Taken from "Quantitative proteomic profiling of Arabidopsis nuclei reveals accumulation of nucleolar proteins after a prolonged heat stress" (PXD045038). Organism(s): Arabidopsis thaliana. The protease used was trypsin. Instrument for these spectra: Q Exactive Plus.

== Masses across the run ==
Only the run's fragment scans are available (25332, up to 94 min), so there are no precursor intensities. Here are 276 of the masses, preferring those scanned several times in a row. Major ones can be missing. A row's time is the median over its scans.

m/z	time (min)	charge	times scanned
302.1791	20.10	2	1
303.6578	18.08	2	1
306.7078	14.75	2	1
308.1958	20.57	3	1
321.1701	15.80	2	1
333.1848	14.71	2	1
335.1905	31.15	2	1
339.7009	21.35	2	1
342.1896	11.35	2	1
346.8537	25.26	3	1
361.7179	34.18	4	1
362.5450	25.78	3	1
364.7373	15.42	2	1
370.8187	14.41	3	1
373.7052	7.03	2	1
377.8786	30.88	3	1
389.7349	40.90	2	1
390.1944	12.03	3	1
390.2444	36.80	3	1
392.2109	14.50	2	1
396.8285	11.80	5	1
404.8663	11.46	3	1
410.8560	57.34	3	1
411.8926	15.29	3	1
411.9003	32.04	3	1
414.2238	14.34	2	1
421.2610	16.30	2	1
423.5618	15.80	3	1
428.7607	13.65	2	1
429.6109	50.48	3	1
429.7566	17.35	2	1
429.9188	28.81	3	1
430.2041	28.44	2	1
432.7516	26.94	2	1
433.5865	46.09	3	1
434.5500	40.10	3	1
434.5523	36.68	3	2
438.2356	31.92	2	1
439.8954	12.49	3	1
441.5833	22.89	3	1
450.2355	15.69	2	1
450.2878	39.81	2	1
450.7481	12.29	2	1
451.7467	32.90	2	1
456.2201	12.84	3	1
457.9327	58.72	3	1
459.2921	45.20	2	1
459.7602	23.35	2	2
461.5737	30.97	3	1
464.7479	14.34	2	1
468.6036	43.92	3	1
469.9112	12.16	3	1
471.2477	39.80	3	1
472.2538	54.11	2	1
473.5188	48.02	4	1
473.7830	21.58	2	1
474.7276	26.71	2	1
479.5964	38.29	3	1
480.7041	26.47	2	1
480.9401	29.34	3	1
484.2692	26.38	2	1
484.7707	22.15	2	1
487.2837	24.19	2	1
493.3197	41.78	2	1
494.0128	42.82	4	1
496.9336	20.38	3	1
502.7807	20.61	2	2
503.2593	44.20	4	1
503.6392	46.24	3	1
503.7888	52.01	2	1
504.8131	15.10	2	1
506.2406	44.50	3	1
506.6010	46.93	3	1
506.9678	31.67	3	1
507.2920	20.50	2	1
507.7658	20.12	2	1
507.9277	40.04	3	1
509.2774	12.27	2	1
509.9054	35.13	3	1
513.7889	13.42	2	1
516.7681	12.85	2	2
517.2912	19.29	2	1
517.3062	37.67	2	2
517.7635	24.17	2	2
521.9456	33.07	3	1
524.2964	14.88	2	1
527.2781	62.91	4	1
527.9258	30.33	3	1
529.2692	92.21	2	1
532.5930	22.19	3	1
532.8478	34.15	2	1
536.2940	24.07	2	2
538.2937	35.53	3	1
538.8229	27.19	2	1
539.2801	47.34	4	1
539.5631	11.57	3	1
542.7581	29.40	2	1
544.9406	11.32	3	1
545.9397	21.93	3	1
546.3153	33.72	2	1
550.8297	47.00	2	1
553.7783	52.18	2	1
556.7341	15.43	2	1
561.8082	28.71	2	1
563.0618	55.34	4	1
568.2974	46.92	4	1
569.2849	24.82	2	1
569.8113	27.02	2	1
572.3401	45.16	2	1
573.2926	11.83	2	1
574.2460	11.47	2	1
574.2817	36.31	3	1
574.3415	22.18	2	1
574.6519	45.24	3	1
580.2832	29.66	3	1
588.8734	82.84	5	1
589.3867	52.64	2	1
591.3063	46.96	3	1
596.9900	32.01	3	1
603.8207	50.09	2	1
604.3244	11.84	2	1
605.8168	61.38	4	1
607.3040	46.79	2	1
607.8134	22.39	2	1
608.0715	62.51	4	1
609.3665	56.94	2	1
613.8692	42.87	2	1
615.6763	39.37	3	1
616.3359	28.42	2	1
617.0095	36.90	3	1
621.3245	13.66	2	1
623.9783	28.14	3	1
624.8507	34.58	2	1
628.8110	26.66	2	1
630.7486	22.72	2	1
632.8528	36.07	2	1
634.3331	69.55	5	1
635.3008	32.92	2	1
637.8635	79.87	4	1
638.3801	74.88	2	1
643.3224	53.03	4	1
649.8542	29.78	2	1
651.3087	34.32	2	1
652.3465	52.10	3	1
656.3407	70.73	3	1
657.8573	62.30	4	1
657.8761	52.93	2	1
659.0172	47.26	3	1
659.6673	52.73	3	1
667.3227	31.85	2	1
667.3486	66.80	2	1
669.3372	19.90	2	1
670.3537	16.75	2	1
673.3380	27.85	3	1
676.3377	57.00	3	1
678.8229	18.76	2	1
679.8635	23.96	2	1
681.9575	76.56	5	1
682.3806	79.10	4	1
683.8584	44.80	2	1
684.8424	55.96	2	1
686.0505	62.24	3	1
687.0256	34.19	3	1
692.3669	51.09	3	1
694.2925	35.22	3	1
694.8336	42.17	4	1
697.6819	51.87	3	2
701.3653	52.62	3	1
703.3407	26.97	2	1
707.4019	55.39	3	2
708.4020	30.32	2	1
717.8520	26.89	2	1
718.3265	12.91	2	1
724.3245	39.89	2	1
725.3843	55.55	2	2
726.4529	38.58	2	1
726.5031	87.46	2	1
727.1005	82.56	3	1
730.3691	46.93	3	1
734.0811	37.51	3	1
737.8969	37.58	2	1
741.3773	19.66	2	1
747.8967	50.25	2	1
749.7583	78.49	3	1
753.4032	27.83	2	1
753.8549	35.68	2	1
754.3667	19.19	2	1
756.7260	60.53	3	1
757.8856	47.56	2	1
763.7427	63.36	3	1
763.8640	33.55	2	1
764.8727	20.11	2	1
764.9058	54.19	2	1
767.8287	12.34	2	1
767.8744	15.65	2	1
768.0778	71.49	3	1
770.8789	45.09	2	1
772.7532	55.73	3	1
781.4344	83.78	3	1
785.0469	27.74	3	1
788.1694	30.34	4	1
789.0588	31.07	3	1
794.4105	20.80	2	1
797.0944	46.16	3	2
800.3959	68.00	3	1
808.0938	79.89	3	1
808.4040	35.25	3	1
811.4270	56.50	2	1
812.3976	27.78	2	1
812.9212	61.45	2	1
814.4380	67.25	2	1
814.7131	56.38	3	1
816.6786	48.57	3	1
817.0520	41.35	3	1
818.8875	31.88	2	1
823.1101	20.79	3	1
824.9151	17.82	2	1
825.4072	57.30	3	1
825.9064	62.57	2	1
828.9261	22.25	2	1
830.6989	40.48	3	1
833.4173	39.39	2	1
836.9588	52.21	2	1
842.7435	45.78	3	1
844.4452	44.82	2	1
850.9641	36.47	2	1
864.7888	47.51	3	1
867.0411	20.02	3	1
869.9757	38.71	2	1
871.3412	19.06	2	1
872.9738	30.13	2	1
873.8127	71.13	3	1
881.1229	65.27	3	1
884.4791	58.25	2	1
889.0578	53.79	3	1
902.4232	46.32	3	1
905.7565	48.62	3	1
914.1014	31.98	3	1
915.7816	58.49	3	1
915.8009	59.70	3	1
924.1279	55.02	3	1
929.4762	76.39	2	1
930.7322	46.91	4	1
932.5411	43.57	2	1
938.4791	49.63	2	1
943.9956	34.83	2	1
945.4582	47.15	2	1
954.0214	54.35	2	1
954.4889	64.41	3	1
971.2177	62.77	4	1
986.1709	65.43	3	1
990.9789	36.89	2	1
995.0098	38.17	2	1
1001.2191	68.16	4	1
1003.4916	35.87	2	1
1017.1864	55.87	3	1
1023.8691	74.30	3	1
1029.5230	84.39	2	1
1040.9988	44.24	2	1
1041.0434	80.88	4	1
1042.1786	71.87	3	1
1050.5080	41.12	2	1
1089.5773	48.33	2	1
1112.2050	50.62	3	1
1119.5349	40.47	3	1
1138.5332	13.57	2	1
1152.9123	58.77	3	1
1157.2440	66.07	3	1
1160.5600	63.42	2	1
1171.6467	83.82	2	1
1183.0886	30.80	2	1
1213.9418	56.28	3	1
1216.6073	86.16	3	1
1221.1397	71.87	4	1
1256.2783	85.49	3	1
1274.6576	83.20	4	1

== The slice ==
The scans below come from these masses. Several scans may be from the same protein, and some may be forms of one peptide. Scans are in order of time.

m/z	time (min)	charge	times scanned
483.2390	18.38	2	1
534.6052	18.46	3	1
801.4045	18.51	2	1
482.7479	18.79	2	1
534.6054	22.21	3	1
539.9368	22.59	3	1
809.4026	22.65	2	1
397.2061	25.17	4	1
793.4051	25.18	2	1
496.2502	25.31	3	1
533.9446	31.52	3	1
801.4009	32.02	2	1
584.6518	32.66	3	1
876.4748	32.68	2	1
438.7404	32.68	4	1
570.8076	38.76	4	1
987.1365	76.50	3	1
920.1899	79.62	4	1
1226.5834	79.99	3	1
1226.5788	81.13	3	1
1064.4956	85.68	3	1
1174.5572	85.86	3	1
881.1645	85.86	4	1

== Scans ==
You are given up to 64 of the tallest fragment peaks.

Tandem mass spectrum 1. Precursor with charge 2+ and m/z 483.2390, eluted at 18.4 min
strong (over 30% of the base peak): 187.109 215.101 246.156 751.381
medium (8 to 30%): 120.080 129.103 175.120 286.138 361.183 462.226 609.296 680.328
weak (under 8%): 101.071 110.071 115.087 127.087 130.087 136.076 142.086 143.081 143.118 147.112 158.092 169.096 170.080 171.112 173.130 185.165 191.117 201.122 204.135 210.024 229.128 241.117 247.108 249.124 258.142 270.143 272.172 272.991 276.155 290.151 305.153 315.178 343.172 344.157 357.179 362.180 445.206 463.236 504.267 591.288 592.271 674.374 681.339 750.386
Match: DVAAFTN(deam)AR, confident, 99%
Interpreted peaks: 175.120 = y1 +R | 246.156 = y2 +A | 361.183 = y3 +N(deam) | 462.226 = y4 +T | 609.296 = y5 +F | 305.153 = y5²⁺ | 680.328 = y6 +A | 751.381 = y7 +A | 215.101 = b2 +DV | 286.138 = b3 +A | 357.179 = b4 +A | 158.092 = y1-NH3 | 229.128 = y2-NH3 | 343.172 = y3-H2O | 344.157 = y3-NH3 | 445.206 = y4-NH3 | 591.288 = y5-H2O | 592.271 = y5-NH3 | 187.109 = a2 | 258.142 = a3 | 115.087 = AA-CO internal | 143.081 = AA internal | 143.118 = VA-CO internal | 171.112 = VA internal | 249.124 = FT internal | 290.151 = AAF internal | 120.080 = Imm-F

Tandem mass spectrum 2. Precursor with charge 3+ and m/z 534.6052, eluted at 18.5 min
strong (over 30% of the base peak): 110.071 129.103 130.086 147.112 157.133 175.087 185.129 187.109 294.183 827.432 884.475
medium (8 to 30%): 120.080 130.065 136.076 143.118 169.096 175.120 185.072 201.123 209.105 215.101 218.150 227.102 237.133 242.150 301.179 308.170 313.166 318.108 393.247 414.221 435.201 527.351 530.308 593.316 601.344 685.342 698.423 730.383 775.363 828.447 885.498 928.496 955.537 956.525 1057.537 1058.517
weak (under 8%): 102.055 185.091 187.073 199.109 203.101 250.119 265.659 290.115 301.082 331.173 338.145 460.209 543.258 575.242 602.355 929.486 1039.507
Match: VDW(ox)KETPEAHVFK, probable, 90%
Interpreted peaks: 147.112 = y1 +K | 294.183 = y2 +F | 393.247 = y3 +V | 530.308 = y4 +H | 265.659 = y4²⁺ | 601.344 = y5 +A | 301.179 = y5²⁺ | 730.383 = y6 +E | 827.432 = y7 +P | 414.221 = y7²⁺ | 928.496 = y8 +T | 1057.537 = y9 +E | 593.316 = y10²⁺ +K | 215.101 = b2 +VD | 775.363 = b6 | 129.103 = y1-H2O | 130.086 = y1-NH3 | 1039.507 = y9-H2O | 685.342 = y11-H2O²⁺ | 187.109 = a2 | 308.170 = AHV internal | 338.145 = EAH internal | 435.201 = PEAH internal | 575.242 = DW(ox)KE internal | 102.055 = Imm-E | 110.071 = Imm-H | 120.080 = Imm-F

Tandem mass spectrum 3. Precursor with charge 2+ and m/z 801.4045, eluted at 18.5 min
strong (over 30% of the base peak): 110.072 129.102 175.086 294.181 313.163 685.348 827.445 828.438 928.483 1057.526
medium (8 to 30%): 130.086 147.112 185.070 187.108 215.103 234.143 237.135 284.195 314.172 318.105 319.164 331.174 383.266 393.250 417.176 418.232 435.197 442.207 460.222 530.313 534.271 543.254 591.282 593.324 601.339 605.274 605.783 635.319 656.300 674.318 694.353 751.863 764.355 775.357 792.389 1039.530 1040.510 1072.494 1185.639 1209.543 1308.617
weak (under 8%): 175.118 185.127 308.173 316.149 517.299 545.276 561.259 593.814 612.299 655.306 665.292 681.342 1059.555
Same neutral mass as scan 2, in a different charge state and at about the same time. Recurring here: scan 2's y2, y3, y4, y5, y7, y8, y9 and y10²⁺.
Match: VDW(ox)KETPEAHVFK, probable, 90%
Interpreted peaks: 147.112 = y1 +K | 294.181 = y2 +F | 393.250 = y3 +V | 530.313 = y4 +H | 601.339 = y5 +A | 827.445 = y7 +PE | 928.483 = y8 +T | 1057.526 = y9 +E | 1185.639 = y10 +K | 593.324 = y10²⁺ | 694.353 = y11²⁺ +W(ox) | 751.863 = y12²⁺ +D | 215.103 = b2 +VD | 417.176 = b3 +W(ox) | 545.276 = b4 +K | 674.318 = b5 +E | 775.357 = b6 +T | 1072.494 = b9 +PEA | 1209.543 = b10 +H | 605.274 = b10²⁺ | 1308.617 = b11 +V | 129.102 = y1-H2O | 130.086 = y1-NH3 | 1039.530 = y9-H2O | 1040.510 = y9-NH3 | 685.348 = y11-H2O²⁺ | 656.300 = b5-H2O | 187.108 = a2 | 792.389 = precursor-H2O²⁺ | 237.135 = HV internal | 308.173 = AHV internal | 331.174 = W(ox)K internal | 435.197 = PEAH internal | 442.207 = W(ox)KE-H2O internal | 460.222 = W(ox)KE internal | 110.072 = Imm-H

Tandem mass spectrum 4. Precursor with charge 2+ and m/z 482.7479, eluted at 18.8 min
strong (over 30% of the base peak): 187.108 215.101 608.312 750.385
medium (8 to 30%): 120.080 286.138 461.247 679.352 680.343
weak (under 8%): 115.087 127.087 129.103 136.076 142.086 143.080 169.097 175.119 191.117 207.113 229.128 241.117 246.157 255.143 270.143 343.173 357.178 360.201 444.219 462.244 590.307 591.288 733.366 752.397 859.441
Compared with scan 1, the neutral mass is about 0.98 Da lighter. Recurring here: that scan's b2, b3, b4, y1 and y2. Shifted by that mass: scan 1's y3 to 360.201, y4 to 461.247, y5 to 608.312, y6 to 679.352, y7 to 750.385.
Match: DVAAFTNAR, confident, 99%
Interpreted peaks: 175.119 = y1 +R | 246.157 = y2 +A | 360.201 = y3 +N | 461.247 = y4 +T | 608.312 = y5 +F | 679.352 = y6 +A | 750.385 = y7 +A | 215.101 = b2 +DV | 286.138 = b3 +A | 357.178 = b4 +A | 229.128 = y2-NH3 | 343.173 = y3-NH3 | 444.219 = y4-NH3 | 590.307 = y5-H2O | 591.288 = y5-NH3 | 733.366 = y7-NH3 | 187.108 = a2 | 115.087 = AA-CO internal | 143.080 = AA internal | 120.080 = Imm-F

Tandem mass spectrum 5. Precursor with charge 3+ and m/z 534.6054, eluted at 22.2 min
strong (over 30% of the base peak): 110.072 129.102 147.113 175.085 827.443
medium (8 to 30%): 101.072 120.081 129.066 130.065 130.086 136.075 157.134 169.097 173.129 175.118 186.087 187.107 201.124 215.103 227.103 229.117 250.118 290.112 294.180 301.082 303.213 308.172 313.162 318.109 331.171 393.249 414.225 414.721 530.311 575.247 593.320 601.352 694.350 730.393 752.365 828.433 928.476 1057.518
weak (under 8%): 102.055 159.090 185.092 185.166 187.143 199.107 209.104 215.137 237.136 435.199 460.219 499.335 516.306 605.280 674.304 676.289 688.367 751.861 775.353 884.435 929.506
The same neutral mass as scan 3, at another charge, but 4 min later. Shared peaks include that scan's y4, y5, y7, y8, y9, y10²⁺, y11²⁺ and y12²⁺.
Match: VDW(ox)KETPEAHVFK, probable, 90%
Interpreted peaks: 147.113 = y1 +K | 294.180 = y2 +F | 393.249 = y3 +V | 530.311 = y4 +H | 601.352 = y5 +A | 730.393 = y6 +E | 827.443 = y7 +P | 414.225 = y7²⁺ | 928.476 = y8 +T | 1057.518 = y9 +E | 593.320 = y10²⁺ +K | 694.350 = y11²⁺ +W(ox) | 751.861 = y12²⁺ +D | 215.103 = b2 +VD | 674.304 = b5 +W(ox)KE | 775.353 = b6 +T | 605.280 = b10²⁺ | 129.102 = y1-H2O | 130.086 = y1-NH3 | 187.107 = a2 | 199.107 = TP internal | 209.104 = AH internal | 227.103 = PE internal | 237.136 = HV internal | 290.112 = DW(ox)-CO internal | 308.172 = AHV internal | 318.109 = DW(ox) internal | 435.199 = PEAH internal | 460.219 = W(ox)KE internal | 575.247 = DW(ox)KE internal | 102.055 = Imm-E | 110.072 = Imm-H | 120.081 = Imm-F | 159.090 = Imm-W | 752.365 = y12²⁺+i

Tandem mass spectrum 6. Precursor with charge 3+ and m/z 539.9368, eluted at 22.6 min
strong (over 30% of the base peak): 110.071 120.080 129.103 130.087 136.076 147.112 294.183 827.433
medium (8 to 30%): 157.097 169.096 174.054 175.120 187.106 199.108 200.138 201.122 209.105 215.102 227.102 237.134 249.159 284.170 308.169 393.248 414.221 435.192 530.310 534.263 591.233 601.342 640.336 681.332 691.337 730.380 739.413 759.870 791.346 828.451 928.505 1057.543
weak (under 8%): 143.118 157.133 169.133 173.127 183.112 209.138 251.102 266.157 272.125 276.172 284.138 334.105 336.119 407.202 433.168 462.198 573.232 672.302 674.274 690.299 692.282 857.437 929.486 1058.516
Against scan 3, the neutral mass is about 15.99 Da heavier. Shared peaks include that scan's y1, y2, y3, y4, y5, y7, y8 and y9. Shifted by that mass, divided by the ion's charge: that scan's b3 to 433.168, b5 to 690.299, b6 to 791.346, y12²⁺ to 759.870.
Match: VDW(diox)KETPEAHVFK, probable, 90%
Interpreted peaks: 147.112 = y1 +K | 294.183 = y2 +F | 393.248 = y3 +V | 530.310 = y4 +H | 601.342 = y5 +A | 730.380 = y6 +E | 827.433 = y7 +P | 414.221 = y7²⁺ | 928.505 = y8 +T | 1057.543 = y9 +E | 759.870 = y12²⁺ +DW(diox)K | 215.102 = b2 +VD | 433.168 = b3 +W(diox) | 690.299 = b5 +KE | 791.346 = b6 +T | 129.103 = y1-H2O | 130.087 = y1-NH3 | 272.125 = b4-H2O²⁺ | 672.302 = b5-H2O | 187.106 = a2 | 534.263 = precursor-NH3³⁺ | 199.108 = TP internal | 209.138 = HV-CO internal | 227.102 = PE internal | 237.134 = HV internal | 308.169 = AHV internal | 462.198 = DW(diox)K internal | 681.332 = PEAHVF internal | 110.071 = Imm-H | 120.080 = Imm-F

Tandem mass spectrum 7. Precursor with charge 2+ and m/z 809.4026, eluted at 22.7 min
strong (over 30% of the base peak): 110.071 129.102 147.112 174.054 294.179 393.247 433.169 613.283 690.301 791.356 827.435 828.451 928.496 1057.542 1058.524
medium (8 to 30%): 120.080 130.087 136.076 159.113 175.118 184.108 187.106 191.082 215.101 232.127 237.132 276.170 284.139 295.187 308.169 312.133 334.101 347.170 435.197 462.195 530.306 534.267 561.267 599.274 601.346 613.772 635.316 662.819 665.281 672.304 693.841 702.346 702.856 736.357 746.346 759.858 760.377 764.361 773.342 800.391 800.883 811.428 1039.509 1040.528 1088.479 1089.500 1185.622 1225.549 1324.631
The same neutral mass as scan 6, in a different charge state and at about the same time. Recurring here: that scan's y2, y3, y4, y5, y7, y8, y9 and y12²⁺.
Match: VDW(diox)KETPEAHVFK, probable, 90%
Interpreted peaks: 147.112 = y1 +K | 294.179 = y2 +F | 393.247 = y3 +V | 530.306 = y4 +H | 601.346 = y5 +A | 827.435 = y7 +PE | 928.496 = y8 +T | 1057.542 = y9 +E | 1185.622 = y10 +K | 702.346 = y11²⁺ +W(diox) | 759.858 = y12²⁺ +D | 215.101 = b2 +VD | 433.169 = b3 +W(diox) | 561.267 = b4 +K | 690.301 = b5 +E | 791.356 = b6 +T | 1088.479 = b9 +PEA | 1225.549 = b10 +H | 613.283 = b10²⁺ | 1324.631 = b11 +V | 662.819 = b11²⁺ | 736.357 = b12²⁺ +F | 129.102 = y1-H2O | 130.087 = y1-NH3 | 276.170 = y2-H2O | 1039.509 = y9-H2O | 693.841 = y11-NH3²⁺ | 672.304 = b5-H2O | 773.342 = b6-H2O | 187.106 = a2 | 800.391 = precursor-H2O²⁺ | 800.883 = precursor-NH3²⁺ | 237.132 = HV internal | 308.169 = AHV internal | 334.101 = DW(diox) internal | 347.170 = W(diox)K internal | 435.197 = PEAH internal | 462.195 = DW(diox)K internal | 534.267 = PEAHV internal | 110.071 = Imm-H | 120.080 = Imm-F

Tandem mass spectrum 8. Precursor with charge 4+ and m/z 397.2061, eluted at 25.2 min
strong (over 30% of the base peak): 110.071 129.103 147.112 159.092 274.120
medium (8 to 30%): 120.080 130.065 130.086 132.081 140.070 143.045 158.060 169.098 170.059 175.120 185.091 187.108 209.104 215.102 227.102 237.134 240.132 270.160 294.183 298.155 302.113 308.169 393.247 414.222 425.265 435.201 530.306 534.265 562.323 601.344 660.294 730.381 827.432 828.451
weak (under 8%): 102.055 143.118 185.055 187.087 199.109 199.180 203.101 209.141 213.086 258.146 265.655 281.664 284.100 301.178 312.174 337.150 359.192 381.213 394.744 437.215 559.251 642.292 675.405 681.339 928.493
Relative to scan 2, the neutral mass is about 16.00 Da lighter. The peaks in common include scan 2's y4, y4²⁺, y5, y5²⁺, y6, y7, y7²⁺ and y8.
Match: VDWKETPEAHVFK, confident, 99%
Interpreted peaks: 147.112 = y1 +K | 294.183 = y2 +F | 393.247 = y3 +V | 530.306 = y4 +H | 265.655 = y4²⁺ | 601.344 = y5 +A | 301.178 = y5²⁺ | 730.381 = y6 +E | 827.432 = y7 +P | 414.222 = y7²⁺ | 928.493 = y8 +T | 215.102 = b2 +VD | 129.103 = y1-H2O | 130.086 = y1-NH3 | 187.108 = a2 | 308.169 = AHV internal | 359.192 = KET internal | 437.215 = EAHV internal | 534.265 = PEAHV internal | 559.251 = DWKE internal | 102.055 = Imm-E | 110.071 = Imm-H | 120.080 = Imm-F | 159.092 = Imm-W

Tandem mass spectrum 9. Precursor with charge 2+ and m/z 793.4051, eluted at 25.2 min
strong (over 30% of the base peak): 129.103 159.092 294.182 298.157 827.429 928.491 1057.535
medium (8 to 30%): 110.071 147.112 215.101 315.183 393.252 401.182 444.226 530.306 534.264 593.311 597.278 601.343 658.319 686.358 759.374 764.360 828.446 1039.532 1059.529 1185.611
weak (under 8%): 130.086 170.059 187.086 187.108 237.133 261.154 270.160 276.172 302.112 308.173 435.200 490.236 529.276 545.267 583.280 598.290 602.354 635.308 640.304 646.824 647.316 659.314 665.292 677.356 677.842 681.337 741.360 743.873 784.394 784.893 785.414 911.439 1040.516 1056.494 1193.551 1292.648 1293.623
Same neutral mass as scan 8, at another charge and at about the same time. The peaks in common include scan 8's b2, y1, y2, y3, y4, y5, y7 and y8.
Match: VDWKETPEAHVFK, confident, 99%
Interpreted peaks: 147.112 = y1 +K | 294.182 = y2 +F | 393.252 = y3 +V | 530.306 = y4 +H | 601.343 = y5 +A | 827.429 = y7 +PE | 928.491 = y8 +T | 1057.535 = y9 +E | 1185.611 = y10 +K | 593.311 = y10²⁺ | 686.358 = y11²⁺ +W | 743.873 = y12²⁺ +D | 215.101 = b2 +VD | 401.182 = b3 +W | 529.276 = b4 +K | 658.319 = b5 +E | 759.374 = b6 +T | 1056.494 = b9 +PEA | 1193.551 = b10 +H | 597.278 = b10²⁺ | 1292.648 = b11 +V | 646.824 = b11²⁺ | 129.103 = y1-H2O | 130.086 = y1-NH3 | 276.172 = y2-H2O | 1039.532 = y9-H2O | 1040.516 = y9-NH3 | 677.356 = y11-H2O²⁺ | 677.842 = y11-NH3²⁺ | 640.304 = b5-H2O | 741.360 = b6-H2O | 187.108 = a2 | 784.394 = precursor-H2O²⁺ | 784.893 = precursor-NH3²⁺ | 237.133 = HV internal | 302.112 = DW internal | 308.173 = AHV internal | 315.183 = WK internal | 435.200 = PEAH internal | 444.226 = WKE internal | 534.264 = PEAHV internal | 545.267 = WKET internal | 681.337 = PEAHVF internal | 110.071 = Imm-H | 159.092 = Imm-W

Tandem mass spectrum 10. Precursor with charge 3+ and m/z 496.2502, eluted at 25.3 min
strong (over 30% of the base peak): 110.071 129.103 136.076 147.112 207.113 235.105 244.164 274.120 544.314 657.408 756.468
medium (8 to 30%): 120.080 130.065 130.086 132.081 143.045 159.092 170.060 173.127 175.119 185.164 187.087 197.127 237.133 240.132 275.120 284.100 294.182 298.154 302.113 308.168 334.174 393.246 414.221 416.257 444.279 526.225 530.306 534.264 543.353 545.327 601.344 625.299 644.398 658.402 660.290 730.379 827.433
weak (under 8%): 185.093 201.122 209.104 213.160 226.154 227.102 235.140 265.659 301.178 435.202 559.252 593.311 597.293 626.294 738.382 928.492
Compared with scan 8, this peptide measures about 99.07 Da lighter. The peaks in common include scan 8's y4, y4²⁺, y5, y5²⁺, y6, y7, y7²⁺ and y8.
Match: DWKETPEAHVFK, confident, 99%
Interpreted peaks: 147.112 = y1 +K | 294.182 = y2 +F | 393.246 = y3 +V | 197.127 = y3²⁺ | 530.306 = y4 +H | 265.659 = y4²⁺ | 601.344 = y5 +A | 301.178 = y5²⁺ | 730.379 = y6 +E | 827.433 = y7 +P | 414.221 = y7²⁺ | 928.492 = y8 +T | 593.311 = y10²⁺ +KE | 302.113 = b2 +DW | 559.252 = b4 +KE | 660.290 = b5 +T | 597.293 = b10²⁺ | 129.103 = y1-H2O | 130.086 = y1-NH3 | 284.100 = b2-H2O | 274.120 = a2 | 308.168 = AHV internal | 534.264 = PEAHV internal | 110.071 = Imm-H | 120.080 = Imm-F | 159.092 = Imm-W

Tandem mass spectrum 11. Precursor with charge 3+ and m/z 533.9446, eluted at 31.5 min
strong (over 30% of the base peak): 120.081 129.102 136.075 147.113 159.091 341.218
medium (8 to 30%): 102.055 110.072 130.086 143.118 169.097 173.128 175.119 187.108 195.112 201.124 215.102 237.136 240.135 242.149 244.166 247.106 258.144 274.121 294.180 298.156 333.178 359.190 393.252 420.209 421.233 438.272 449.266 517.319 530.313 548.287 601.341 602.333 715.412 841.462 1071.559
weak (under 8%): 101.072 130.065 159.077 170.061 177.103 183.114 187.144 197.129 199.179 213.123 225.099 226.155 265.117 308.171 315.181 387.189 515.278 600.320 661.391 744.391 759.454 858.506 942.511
Relative to scan 9, the neutral mass is about 14.02 Da heavier. Shared peaks include scan 9's b2, y1, y2, y3, y4 and y5. Moved by the same mass, divided by the ion's charge: that scan's y7 to 841.462, y8 to 942.511, y9 to 1071.559, y10²⁺ to 600.320.
Match: VDWKETPE(me)AHVFK, probable, 90%
Interpreted peaks: 147.113 = y1 +K | 294.180 = y2 +F | 393.252 = y3 +V | 197.129 = y3²⁺ | 530.313 = y4 +H | 601.341 = y5 +A | 744.391 = y6 +E(me) | 841.462 = y7 +P | 421.233 = y7²⁺ | 942.511 = y8 +T | 1071.559 = y9 +E | 600.320 = y10²⁺ +K | 215.102 = b2 +VD | 129.102 = y1-H2O | 130.086 = y1-NH3 | 187.108 = a2 | 308.171 = AHV internal | 548.287 = PE(me)AHV internal | 102.055 = Imm-E | 110.072 = Imm-H | 120.081 = Imm-F | 159.091 = Imm-W

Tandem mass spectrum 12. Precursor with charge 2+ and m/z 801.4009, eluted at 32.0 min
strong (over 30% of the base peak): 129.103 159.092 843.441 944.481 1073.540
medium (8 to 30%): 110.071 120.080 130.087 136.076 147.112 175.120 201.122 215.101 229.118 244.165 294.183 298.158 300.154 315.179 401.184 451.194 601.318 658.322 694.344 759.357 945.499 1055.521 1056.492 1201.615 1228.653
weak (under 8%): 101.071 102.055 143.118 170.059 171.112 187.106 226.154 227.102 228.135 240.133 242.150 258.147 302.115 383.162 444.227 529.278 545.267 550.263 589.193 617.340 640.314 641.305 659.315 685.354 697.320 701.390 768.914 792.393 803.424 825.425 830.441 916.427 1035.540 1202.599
Same neutral mass as scan 2, in a different charge state, but 14 min later. A modification may sit on another residue here, which would move the fragments between the two sites. Recurring here: scan 2's b2, y1 and y2.
Match: VDWKETPEAH(ox)VFK, likely, 70%; anything else, unlikely, 30%
Interpreted peaks: 147.112 = y1 +K | 294.183 = y2 +F | 617.340 = y5 +AH(ox)V | 843.441 = y7 +PE | 944.481 = y8 +T | 1073.540 = y9 +E | 1201.615 = y10 +K | 601.318 = y10²⁺ | 694.344 = y11²⁺ +W | 215.101 = b2 +VD | 401.184 = b3 +W | 529.278 = b4 +K | 658.322 = b5 +E | 759.357 = b6 +T | 1056.492 = b9 +PEA | 129.103 = y1-H2O | 130.087 = y1-NH3 | 825.425 = y7-H2O | 1055.521 = y9-H2O | 685.354 = y11-H2O²⁺ | 640.314 = b5-H2O | 641.305 = b5-NH3 | 187.106 = a2 | 792.393 = precursor-H2O²⁺ | 227.102 = PE internal | 240.133 = KE-H2O internal | 258.147 = KE internal | 302.115 = DW internal | 315.179 = WK internal | 444.227 = WKE internal | 451.194 = PEAH(ox) internal | 550.263 = PEAH(ox)V internal | 102.055 = Imm-E | 110.071 = Imm-H | 120.080 = Imm-F | 159.092 = Imm-W

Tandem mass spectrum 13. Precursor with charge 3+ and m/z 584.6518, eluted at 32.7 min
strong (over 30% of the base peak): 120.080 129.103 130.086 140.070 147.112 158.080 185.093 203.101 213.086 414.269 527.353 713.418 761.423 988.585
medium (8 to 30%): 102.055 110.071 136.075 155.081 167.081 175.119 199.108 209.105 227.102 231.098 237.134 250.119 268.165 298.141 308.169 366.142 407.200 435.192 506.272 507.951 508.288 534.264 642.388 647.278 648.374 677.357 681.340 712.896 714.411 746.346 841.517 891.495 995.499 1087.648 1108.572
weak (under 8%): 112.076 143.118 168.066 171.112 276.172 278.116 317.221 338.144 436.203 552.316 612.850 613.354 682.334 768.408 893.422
Match: ETPEAHVFKADLPGLK, confident, 99%
Interpreted peaks: 147.112 = y1 +K | 317.221 = y3 +GL | 414.269 = y4 +P | 527.353 = y5 +L | 642.388 = y6 +D | 713.418 = y7 +A | 841.517 = y8 +K | 988.585 = y9 +F | 1087.648 = y10 +V | 612.850 = y11²⁺ +H | 648.374 = y12²⁺ +A | 712.896 = y13²⁺ +E | 761.423 = y14²⁺ +P | 507.951 = y14³⁺ | 231.098 = b2 +ET | 129.103 = y1-H2O | 130.086 = y1-NH3 | 213.086 = b2-H2O | 647.278 = b6-H2O | 746.346 = b7-H2O | 893.422 = b8-H2O | 102.055 = a1 | 203.101 = a2 | 143.118 = GL-CO internal | 155.081 = PG internal | 171.112 = GL internal | 199.108 = TP internal | 209.105 = AH internal | 227.102 = PE internal | 237.134 = HV internal | 268.165 = LPG internal | 276.172 = FK internal | 298.141 = PEA internal | 308.169 = AHV internal | 338.144 = EAH internal | 534.264 = PEAHV internal | 110.071 = Imm-H | 120.080 = Imm-F | 508.288 = y14³⁺+i | 613.354 = y11²⁺+i

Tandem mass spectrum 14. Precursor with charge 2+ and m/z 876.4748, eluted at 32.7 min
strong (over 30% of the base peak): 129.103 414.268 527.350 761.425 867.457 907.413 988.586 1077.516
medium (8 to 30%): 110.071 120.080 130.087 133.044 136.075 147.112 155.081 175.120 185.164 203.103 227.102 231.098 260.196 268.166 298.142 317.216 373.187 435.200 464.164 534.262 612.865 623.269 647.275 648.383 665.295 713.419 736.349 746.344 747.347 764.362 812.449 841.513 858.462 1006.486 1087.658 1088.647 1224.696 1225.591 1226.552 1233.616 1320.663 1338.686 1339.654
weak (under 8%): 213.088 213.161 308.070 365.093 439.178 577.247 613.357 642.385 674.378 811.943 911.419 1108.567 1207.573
The same neutral mass as scan 13, in a different charge state and at about the same time. Shared peaks include that scan's y6, y7, y8, y9, y10, y11²⁺, y12²⁺ and y14²⁺.
Match: ETPEAHVFKADLPGLK, confident, 99%
Interpreted peaks: 147.112 = y1 +K | 260.196 = y2 +L | 317.216 = y3 +G | 414.268 = y4 +P | 527.350 = y5 +L | 642.385 = y6 +D | 713.419 = y7 +A | 841.513 = y8 +K | 988.586 = y9 +F | 1087.658 = y10 +V | 1224.696 = y11 +H | 612.865 = y11²⁺ | 648.383 = y12²⁺ +A | 761.425 = y14²⁺ +PE | 811.943 = y15²⁺ +T | 231.098 = b2 +ET | 665.295 = b6 | 764.362 = b7 +V | 911.419 = b8 +F | 1225.591 = b11 +KAD | 1338.686 = b12 +L | 129.103 = y1-H2O | 130.087 = y1-NH3 | 213.088 = b2-H2O | 439.178 = b4-H2O | 647.275 = b6-H2O | 746.344 = b7-H2O | 1207.573 = b11-H2O | 1320.663 = b12-H2O | 203.103 = a2 | 867.457 = precursor-H2O²⁺ | 155.081 = PG internal | 227.102 = PE internal | 268.166 = LPG internal | 298.142 = PEA internal | 435.200 = PEAH internal | 110.071 = Imm-H | 120.080 = Imm-F | 812.449 = y15²⁺+i

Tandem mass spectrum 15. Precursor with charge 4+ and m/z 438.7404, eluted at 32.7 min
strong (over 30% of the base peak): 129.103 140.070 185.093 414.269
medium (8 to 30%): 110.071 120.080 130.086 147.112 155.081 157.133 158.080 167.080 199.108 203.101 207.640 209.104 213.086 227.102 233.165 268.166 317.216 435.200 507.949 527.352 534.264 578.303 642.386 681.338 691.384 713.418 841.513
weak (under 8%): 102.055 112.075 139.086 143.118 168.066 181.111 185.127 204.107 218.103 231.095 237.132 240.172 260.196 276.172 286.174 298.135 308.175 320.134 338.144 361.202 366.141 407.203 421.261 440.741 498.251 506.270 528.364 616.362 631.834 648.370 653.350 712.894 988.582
Same neutral mass as scan 13, in a different charge state and at about the same time. The peaks in common include scan 13's y5, y6, y7, y8, y9, y12²⁺, y13²⁺ and y14³⁺.
Match: ETPEAHVFKADLPGLK, confident, 99%
Interpreted peaks: 147.112 = y1 +K | 260.196 = y2 +L | 317.216 = y3 +G | 414.269 = y4 +P | 207.640 = y4²⁺ | 527.352 = y5 +L | 642.386 = y6 +D | 713.418 = y7 +A | 841.513 = y8 +K | 421.261 = y8²⁺ | 988.582 = y9 +F | 648.370 = y12²⁺ +AHV | 712.894 = y13²⁺ +E | 507.949 = y14³⁺ +P | 231.095 = b2 +ET | 498.251 = b14³⁺ | 129.103 = y1-H2O | 130.086 = y1-NH3 | 213.086 = b2-H2O | 102.055 = a1 | 203.101 = a2 | 268.166 = LPG internal | 320.134 = EAH-H2O internal | 338.144 = EAH internal | 435.200 = PEAH internal | 534.264 = PEAHV internal | 110.071 = Imm-H | 120.080 = Imm-F | 204.107 = a2+i

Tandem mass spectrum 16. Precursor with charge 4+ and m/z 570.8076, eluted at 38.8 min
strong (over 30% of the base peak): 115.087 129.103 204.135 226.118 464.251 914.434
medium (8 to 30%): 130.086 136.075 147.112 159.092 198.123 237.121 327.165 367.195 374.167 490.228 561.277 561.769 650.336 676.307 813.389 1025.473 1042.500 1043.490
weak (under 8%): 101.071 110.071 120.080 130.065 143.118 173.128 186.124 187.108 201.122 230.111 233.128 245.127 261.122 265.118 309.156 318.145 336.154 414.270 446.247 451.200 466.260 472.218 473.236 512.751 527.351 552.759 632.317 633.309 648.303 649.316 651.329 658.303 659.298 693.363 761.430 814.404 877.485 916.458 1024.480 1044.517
Relative to scan 14, this peptide measures about 528.27 Da heavier. The peaks in common include scan 14's y1, y4, y5 and y14²⁺.
Match: VDWKETPEAHVFKADLPGLK, possible, 60%; anything else, possible, 40%
Interpreted peaks: 147.112 = y1 +K | 414.270 = y4 +PGL | 527.351 = y5 +L | 761.430 = y14²⁺ | 129.103 = y1-H2O | 130.086 = y1-NH3 | 187.108 = a2 | 110.071 = Imm-H | 120.080 = Imm-F | 159.092 = Imm-W

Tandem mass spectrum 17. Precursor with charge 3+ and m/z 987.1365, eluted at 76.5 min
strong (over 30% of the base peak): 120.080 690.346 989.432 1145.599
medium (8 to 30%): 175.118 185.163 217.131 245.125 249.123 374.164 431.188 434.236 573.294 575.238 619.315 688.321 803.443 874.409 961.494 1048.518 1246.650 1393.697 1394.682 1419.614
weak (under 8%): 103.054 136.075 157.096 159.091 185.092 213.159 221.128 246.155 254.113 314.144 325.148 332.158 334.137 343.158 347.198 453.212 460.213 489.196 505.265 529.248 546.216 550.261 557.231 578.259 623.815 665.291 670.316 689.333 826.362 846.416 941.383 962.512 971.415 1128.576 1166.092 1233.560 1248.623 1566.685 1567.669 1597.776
Match: PFSQDLWDPFEGFFTPSSALANASTAR, confident, 99%
Interpreted peaks: 175.118 = y1 +R | 246.155 = y2 +A | 347.198 = y3 +T | 434.236 = y4 +S | 505.265 = y5 +A | 619.315 = y6 +N | 690.346 = y7 +A | 803.443 = y8 +L | 961.494 = y10 +SA | 1048.518 = y11 +S | 1145.599 = y12 +P | 573.294 = y12²⁺ | 1246.650 = y13 +T | 623.815 = y13²⁺ | 1393.697 = y14 +F | 1597.776 = y16 +GF | 245.125 = b2 +PF | 332.158 = b3 +S | 460.213 = b4 +Q | 575.238 = b5 +D | 688.321 = b6 +L | 874.409 = b7 +W | 989.432 = b8 +D | 1233.560 = b10 +PF | 1419.614 = b12 +EG | 1566.685 = b13 +F | 1128.576 = y12-NH3 | 314.144 = b3-H2O | 557.231 = b5-H2O | 670.316 = b6-H2O | 971.415 = b8-H2O | 217.131 = a2 | 157.096 = PS-CO internal | 185.092 = PS internal | 221.128 = FT-CO internal | 249.123 = FT internal | 334.137 = FEG internal | 343.158 = PSSA internal | 374.164 = NAST internal | 431.188 = PFEG internal | 453.212 = GFFT internal | 489.196 = DPFE internal | 578.259 = PFEGF internal | 120.080 = Imm-F | 159.091 = Imm-W

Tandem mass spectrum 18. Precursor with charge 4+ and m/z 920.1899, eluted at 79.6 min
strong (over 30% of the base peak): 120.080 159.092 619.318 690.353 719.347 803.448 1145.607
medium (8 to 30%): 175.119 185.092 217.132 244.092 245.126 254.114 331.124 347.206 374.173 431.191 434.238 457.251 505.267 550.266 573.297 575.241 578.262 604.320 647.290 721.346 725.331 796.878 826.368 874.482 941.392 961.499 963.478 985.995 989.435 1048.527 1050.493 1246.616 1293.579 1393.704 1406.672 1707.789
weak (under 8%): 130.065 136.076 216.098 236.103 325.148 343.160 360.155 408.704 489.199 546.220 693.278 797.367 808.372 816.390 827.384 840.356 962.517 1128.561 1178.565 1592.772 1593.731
Compared with scan 17, this peptide measures about 718.34 Da heavier. Shared peaks include scan 17's y6, y7, y8, y10, y11, y12, y12²⁺ and y14. Shifted by that mass: scan 17's b2 to 963.478 (b8 here), b3 to 1050.493 (b9 here), b4 to 1178.565 (b10 here), b5 to 1293.579 (b11 here), b6 to 1406.672 (b12 here).
Match: RSNVFDPFSQDLWDPFEGFFTPSSALANASTAR, confident, 99%
Interpreted peaks: 175.119 = y1 +R | 347.206 = y3 +TA | 434.238 = y4 +S | 505.267 = y5 +A | 619.318 = y6 +N | 690.353 = y7 +A | 803.448 = y8 +L | 874.482 = y9 +A | 961.499 = y10 +S | 1048.527 = y11 +S | 1145.607 = y12 +P | 573.297 = y12²⁺ | 1246.616 = y13 +T | 1393.704 = y14 +F | 985.995 = y19²⁺ | 457.251 = b4 | 604.320 = b5 +F | 719.347 = b6 +D | 816.390 = b7 +P | 408.704 = b7²⁺ | 963.478 = b8 +F | 1050.493 = b9 +S | 1178.565 = b10 +Q | 1293.579 = b11 +D | 647.290 = b11²⁺ | 1406.672 = b12 +L | 1592.772 = b13 +W | 796.878 = b13²⁺ | 1707.789 = b14 +D | 1128.561 = y12-NH3 | 185.092 = PS internal | 216.098 = SQ internal | 244.092 = QD internal | 331.124 = SQD internal | 343.160 = PSSA internal | 360.155 = FDP internal | 374.173 = PFE internal | 431.191 = PFEG internal | 489.199 = DPFE internal | 578.262 = PFEGF internal | 725.331 = PFEGFF internal | 120.080 = Imm-F | 159.092 = Imm-W

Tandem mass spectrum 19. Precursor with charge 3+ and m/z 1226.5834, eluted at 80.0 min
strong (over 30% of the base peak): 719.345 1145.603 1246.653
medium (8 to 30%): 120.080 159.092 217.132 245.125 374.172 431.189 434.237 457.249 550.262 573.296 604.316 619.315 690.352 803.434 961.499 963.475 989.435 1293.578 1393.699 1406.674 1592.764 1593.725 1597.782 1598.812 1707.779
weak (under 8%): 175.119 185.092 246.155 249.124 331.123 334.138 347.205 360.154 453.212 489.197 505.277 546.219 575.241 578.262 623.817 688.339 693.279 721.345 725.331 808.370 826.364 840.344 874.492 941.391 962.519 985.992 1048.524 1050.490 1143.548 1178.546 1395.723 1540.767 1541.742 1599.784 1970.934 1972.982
Same neutral mass as scan 18, at another charge and at about the same time. Recurring here: that scan's y8, y9, y10, y11, y12, y12²⁺, y14 and y19²⁺.
Match: RSNVFDPFSQDLWDPFEGFFTPSSALANASTAR, confident, 99%
Interpreted peaks: 175.119 = y1 +R | 246.155 = y2 +A | 347.205 = y3 +T | 434.237 = y4 +S | 505.277 = y5 +A | 619.315 = y6 +N | 690.352 = y7 +A | 803.434 = y8 +L | 874.492 = y9 +A | 961.499 = y10 +S | 1048.524 = y11 +S | 1145.603 = y12 +P | 573.296 = y12²⁺ | 1246.653 = y13 +T | 623.817 = y13²⁺ | 1393.699 = y14 +F | 1540.767 = y15 +F | 1597.782 = y16 +G | 1970.934 = y19 +PFE | 985.992 = y19²⁺ | 457.249 = b4 | 604.316 = b5 +F | 719.345 = b6 +D | 963.475 = b8 +PF | 1050.490 = b9 +S | 1178.546 = b10 +Q | 1293.578 = b11 +D | 1406.674 = b12 +L | 1592.764 = b13 +W | 1707.779 = b14 +D | 688.339 = y14-H2O²⁺ | 185.092 = PS internal | 249.124 = FT internal | 331.123 = SQD internal | 334.138 = FEG internal | 360.154 = FDP internal | 374.172 = PFE internal | 431.189 = PFEG internal | 453.212 = GFFT internal | 489.197 = DPFE internal | 575.241 = PFSQD internal | 578.262 = PFEGF internal | 725.331 = PFEGFF internal | 120.080 = Imm-F | 159.092 = Imm-W

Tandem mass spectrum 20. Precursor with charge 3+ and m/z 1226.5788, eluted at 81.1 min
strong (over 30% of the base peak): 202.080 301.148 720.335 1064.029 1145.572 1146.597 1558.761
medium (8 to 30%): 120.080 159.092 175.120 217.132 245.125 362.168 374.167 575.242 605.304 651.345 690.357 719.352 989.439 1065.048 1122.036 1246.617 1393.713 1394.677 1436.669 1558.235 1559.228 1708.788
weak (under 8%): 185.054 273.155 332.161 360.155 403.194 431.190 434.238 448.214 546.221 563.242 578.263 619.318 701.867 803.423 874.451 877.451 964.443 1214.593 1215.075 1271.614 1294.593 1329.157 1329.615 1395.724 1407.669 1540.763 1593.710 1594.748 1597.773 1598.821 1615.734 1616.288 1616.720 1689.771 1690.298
Match: no reliable match

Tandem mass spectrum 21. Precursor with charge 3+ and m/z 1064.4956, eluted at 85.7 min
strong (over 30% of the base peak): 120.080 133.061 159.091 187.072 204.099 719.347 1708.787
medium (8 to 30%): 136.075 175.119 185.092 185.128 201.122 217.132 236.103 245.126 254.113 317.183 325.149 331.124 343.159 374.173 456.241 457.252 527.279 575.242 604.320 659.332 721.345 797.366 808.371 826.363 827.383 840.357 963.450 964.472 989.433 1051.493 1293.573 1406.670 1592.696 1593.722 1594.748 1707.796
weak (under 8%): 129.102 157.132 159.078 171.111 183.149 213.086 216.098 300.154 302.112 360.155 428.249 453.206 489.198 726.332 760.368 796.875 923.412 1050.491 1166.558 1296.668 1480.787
Relative to scan 19, the neutral mass is about 486.26 Da lighter. The peaks in common include that scan's b4, b5, b6, b9, b11, b12 and b14. Shifted by that mass: scan 19's y12 to 659.332 (y7 here).
Match: RSNVFDPFSQDLWDPFEGFFTPSSALAN, probable, 90%
Interpreted peaks: 133.061 = y1 +N | 204.099 = y2 +A | 317.183 = y3 +L | 659.332 = y7 | 457.252 = b4 | 604.320 = b5 +F | 719.347 = b6 +D | 963.450 = b8 +PF | 1050.491 = b9 +S | 1293.573 = b11 +QD | 1406.670 = b12 +L | 796.875 = b13²⁺ +W | 1707.796 = b14 +D | 187.072 = y2-NH3 | 300.154 = y3-NH3 | 157.132 = AL-CO internal | 159.078 = SA internal | 185.092 = PS internal | 185.128 = AL internal | 213.086 = DP internal | 216.098 = SQ internal | 217.132 = PF-CO internal | 245.126 = PF internal | 302.112 = WD internal | 331.124 = SQD internal | 343.159 = PSSA internal | 360.155 = FDP internal | 374.173 = PFE internal | 489.198 = DPFE internal | 527.279 = PSSALA internal | 575.242 = PFSQD internal | 120.080 = Imm-F | 159.091 = Imm-W | 1708.787 = b14+i

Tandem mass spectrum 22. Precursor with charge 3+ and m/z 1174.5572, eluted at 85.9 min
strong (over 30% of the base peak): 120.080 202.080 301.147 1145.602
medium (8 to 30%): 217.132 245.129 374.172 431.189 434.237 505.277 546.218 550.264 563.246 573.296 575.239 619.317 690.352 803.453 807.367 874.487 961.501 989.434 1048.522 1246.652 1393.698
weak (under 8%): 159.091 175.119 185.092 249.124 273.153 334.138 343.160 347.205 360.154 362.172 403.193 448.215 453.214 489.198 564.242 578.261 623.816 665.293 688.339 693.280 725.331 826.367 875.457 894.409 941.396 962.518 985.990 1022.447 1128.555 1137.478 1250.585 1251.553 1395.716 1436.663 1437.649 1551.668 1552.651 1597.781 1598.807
Compared with scan 19, the neutral mass is about 156.08 Da lighter. Recurring here: that scan's y11, y12, y12²⁺, y13, y13²⁺, y14, y16 and y19²⁺. Moved by the same mass: that scan's b9 to 894.409 (b8 here), b10 to 1022.447 (b9 here), b11 to 1137.478 (b10 here), b12 to 1250.585 (b11 here), b13 to 1436.663 (b12 here).
Match: SNVFDPFSQDLWDPFEGFFTPSSALANASTAR, confident, 99%
Interpreted peaks: 175.119 = y1 +R | 347.205 = y3 +TA | 434.237 = y4 +S | 505.277 = y5 +A | 619.317 = y6 +N | 690.352 = y7 +A | 874.487 = y9 +AL | 961.501 = y10 +S | 1048.522 = y11 +S | 1145.602 = y12 +P | 573.296 = y12²⁺ | 1246.652 = y13 +T | 623.816 = y13²⁺ | 1393.698 = y14 +F | 1597.781 = y16 +GF | 985.990 = y19²⁺ +PFE | 202.080 = b2 +SN | 301.147 = b3 +V | 448.215 = b4 +F | 563.246 = b5 +D | 807.367 = b7 +PF | 894.409 = b8 +S | 1022.447 = b9 +Q | 1137.478 = b10 +D | 1250.585 = b11 +L | 1436.663 = b12 +W | 1551.668 = b13 +D | 1128.555 = y12-NH3 | 688.339 = y14-H2O²⁺ | 431.189 = b4-NH3 | 546.218 = b5-NH3 | 273.153 = a3 | 185.092 = PS internal | 217.132 = PF-CO internal | 245.129 = PF internal | 249.124 = FT internal | 334.138 = FEG internal | 343.160 = PSSA internal | 360.154 = FDP internal | 362.172 = VFD internal | 374.172 = PFE internal | 453.214 = GFFT internal | 489.198 = DPFE internal | 578.261 = PFEGF internal | 725.331 = PFEGFF internal | 120.080 = Imm-F | 159.091 = Imm-W

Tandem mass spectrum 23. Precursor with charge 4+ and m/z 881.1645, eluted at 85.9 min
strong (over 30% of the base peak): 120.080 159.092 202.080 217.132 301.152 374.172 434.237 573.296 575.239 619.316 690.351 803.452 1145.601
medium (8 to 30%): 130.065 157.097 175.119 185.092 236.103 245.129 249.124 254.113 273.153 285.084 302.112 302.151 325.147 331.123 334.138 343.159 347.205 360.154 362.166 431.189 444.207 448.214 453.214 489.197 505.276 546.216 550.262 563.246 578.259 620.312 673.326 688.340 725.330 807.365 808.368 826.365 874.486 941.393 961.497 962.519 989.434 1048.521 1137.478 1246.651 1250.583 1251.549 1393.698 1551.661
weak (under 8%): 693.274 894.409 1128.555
The same neutral mass as scan 22, at another charge and at about the same time. The peaks in common include scan 22's y7, y9, y10, y11, y12, y12²⁺, y13 and y14.
Match: SNVFDPFSQDLWDPFEGFFTPSSALANASTAR, confident, 99%
Interpreted peaks: 175.119 = y1 +R | 347.205 = y3 +TA | 434.237 = y4 +S | 505.276 = y5 +A | 619.316 = y6 +N | 690.351 = y7 +A | 803.452 = y8 +L | 874.486 = y9 +A | 961.497 = y10 +S | 1048.521 = y11 +S | 1145.601 = y12 +P | 573.296 = y12²⁺ | 1246.651 = y13 +T | 1393.698 = y14 +F | 202.080 = b2 +SN | 301.152 = b3 +V | 448.214 = b4 +F | 563.246 = b5 +D | 807.365 = b7 +PF | 894.409 = b8 +S | 1137.478 = b10 +QD | 1250.583 = b11 +L | 1551.661 = b13 +WD | 673.326 = y7-NH3 | 1128.555 = y12-NH3 | 688.340 = y14-H2O²⁺ | 431.189 = b4-NH3 | 546.216 = b5-NH3 | 273.153 = a3 | 157.097 = PS-CO internal | 185.092 = PS internal | 217.132 = PF-CO internal | 245.129 = PF internal | 249.124 = FT internal | 302.112 = WD internal | 331.123 = SQD internal | 334.138 = FEG internal | 343.159 = PSSA internal | 360.154 = FDP internal | 374.172 = PFE internal | 444.207 = SQDL internal | 453.214 = GFFT internal | 489.197 = DPFE internal | 578.259 = PFEGF internal | 725.330 = PFEGFF internal | 120.080 = Imm-F | 159.092 = Imm-W

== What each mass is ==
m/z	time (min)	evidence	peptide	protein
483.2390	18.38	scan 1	DVAAFTN(deam)AR	HSP18.1
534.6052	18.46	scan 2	VDW(ox)KETPEAHVFK	HSP18.1
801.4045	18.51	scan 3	VDW(ox)KETPEAHVFK	HSP18.1
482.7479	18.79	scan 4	DVAAFTNAR	HSP18.1
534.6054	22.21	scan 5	VDW(ox)KETPEAHVFK	HSP18.1
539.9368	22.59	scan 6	VDW(diox)KETPEAHVFK	HSP18.1
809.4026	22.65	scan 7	VDW(diox)KETPEAHVFK	HSP18.1
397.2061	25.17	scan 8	VDWKETPEAHVFK	HSP18.1
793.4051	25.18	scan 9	VDWKETPEAHVFK	HSP18.1
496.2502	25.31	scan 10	DWKETPEAHVFK	HSP18.1
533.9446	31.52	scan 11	VDWKETPE(me)AHVFK	HSP18.1
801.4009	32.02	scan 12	VDWKETPEAH(ox)VFK (uncertain)	HSP18.1, if the peptide is right
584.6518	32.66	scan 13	ETPEAHVFKADLPGLK	HSP18.1 (or a close relative)
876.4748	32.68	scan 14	ETPEAHVFKADLPGLK	HSP18.1 (or a close relative)
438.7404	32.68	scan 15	ETPEAHVFKADLPGLK	HSP18.1 (or a close relative)
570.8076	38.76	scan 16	VDWKETPEAHVFKADLPGLK (uncertain)	HSP18.1, if the peptide is right
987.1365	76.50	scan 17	PFSQDLWDPFEGFFTPSSALANASTAR	HSP18.1
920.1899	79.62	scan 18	RSNVFDPFSQDLWDPFEGFFTPSSALANASTAR	HSP18.1
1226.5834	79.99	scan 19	RSNVFDPFSQDLWDPFEGFFTPSSALANASTAR	HSP18.1
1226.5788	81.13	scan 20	unlabelled	-
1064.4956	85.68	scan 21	RSNVFDPFSQDLWDPFEGFFTPSSALAN	HSP18.1
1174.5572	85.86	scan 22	SNVFDPFSQDLWDPFEGFFTPSSALANASTAR	HSP18.1
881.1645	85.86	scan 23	SNVFDPFSQDLWDPFEGFFTPSSALANASTAR	HSP18.1

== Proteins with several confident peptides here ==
- Scans 1, 2, 3, 4, 5, 6, 7, 8, 9, 10, 11, 13, 14, 15, 17, 18, 19, 21, 22 and 23: 8 peptides of 18.1 kDa class I heat shock protein (HSP18.1, P19037). These scans cover residues 12-73 of its 161 residues. 1 of the peptides could also come from a close relative. Scans 12 and 16 may belong here too.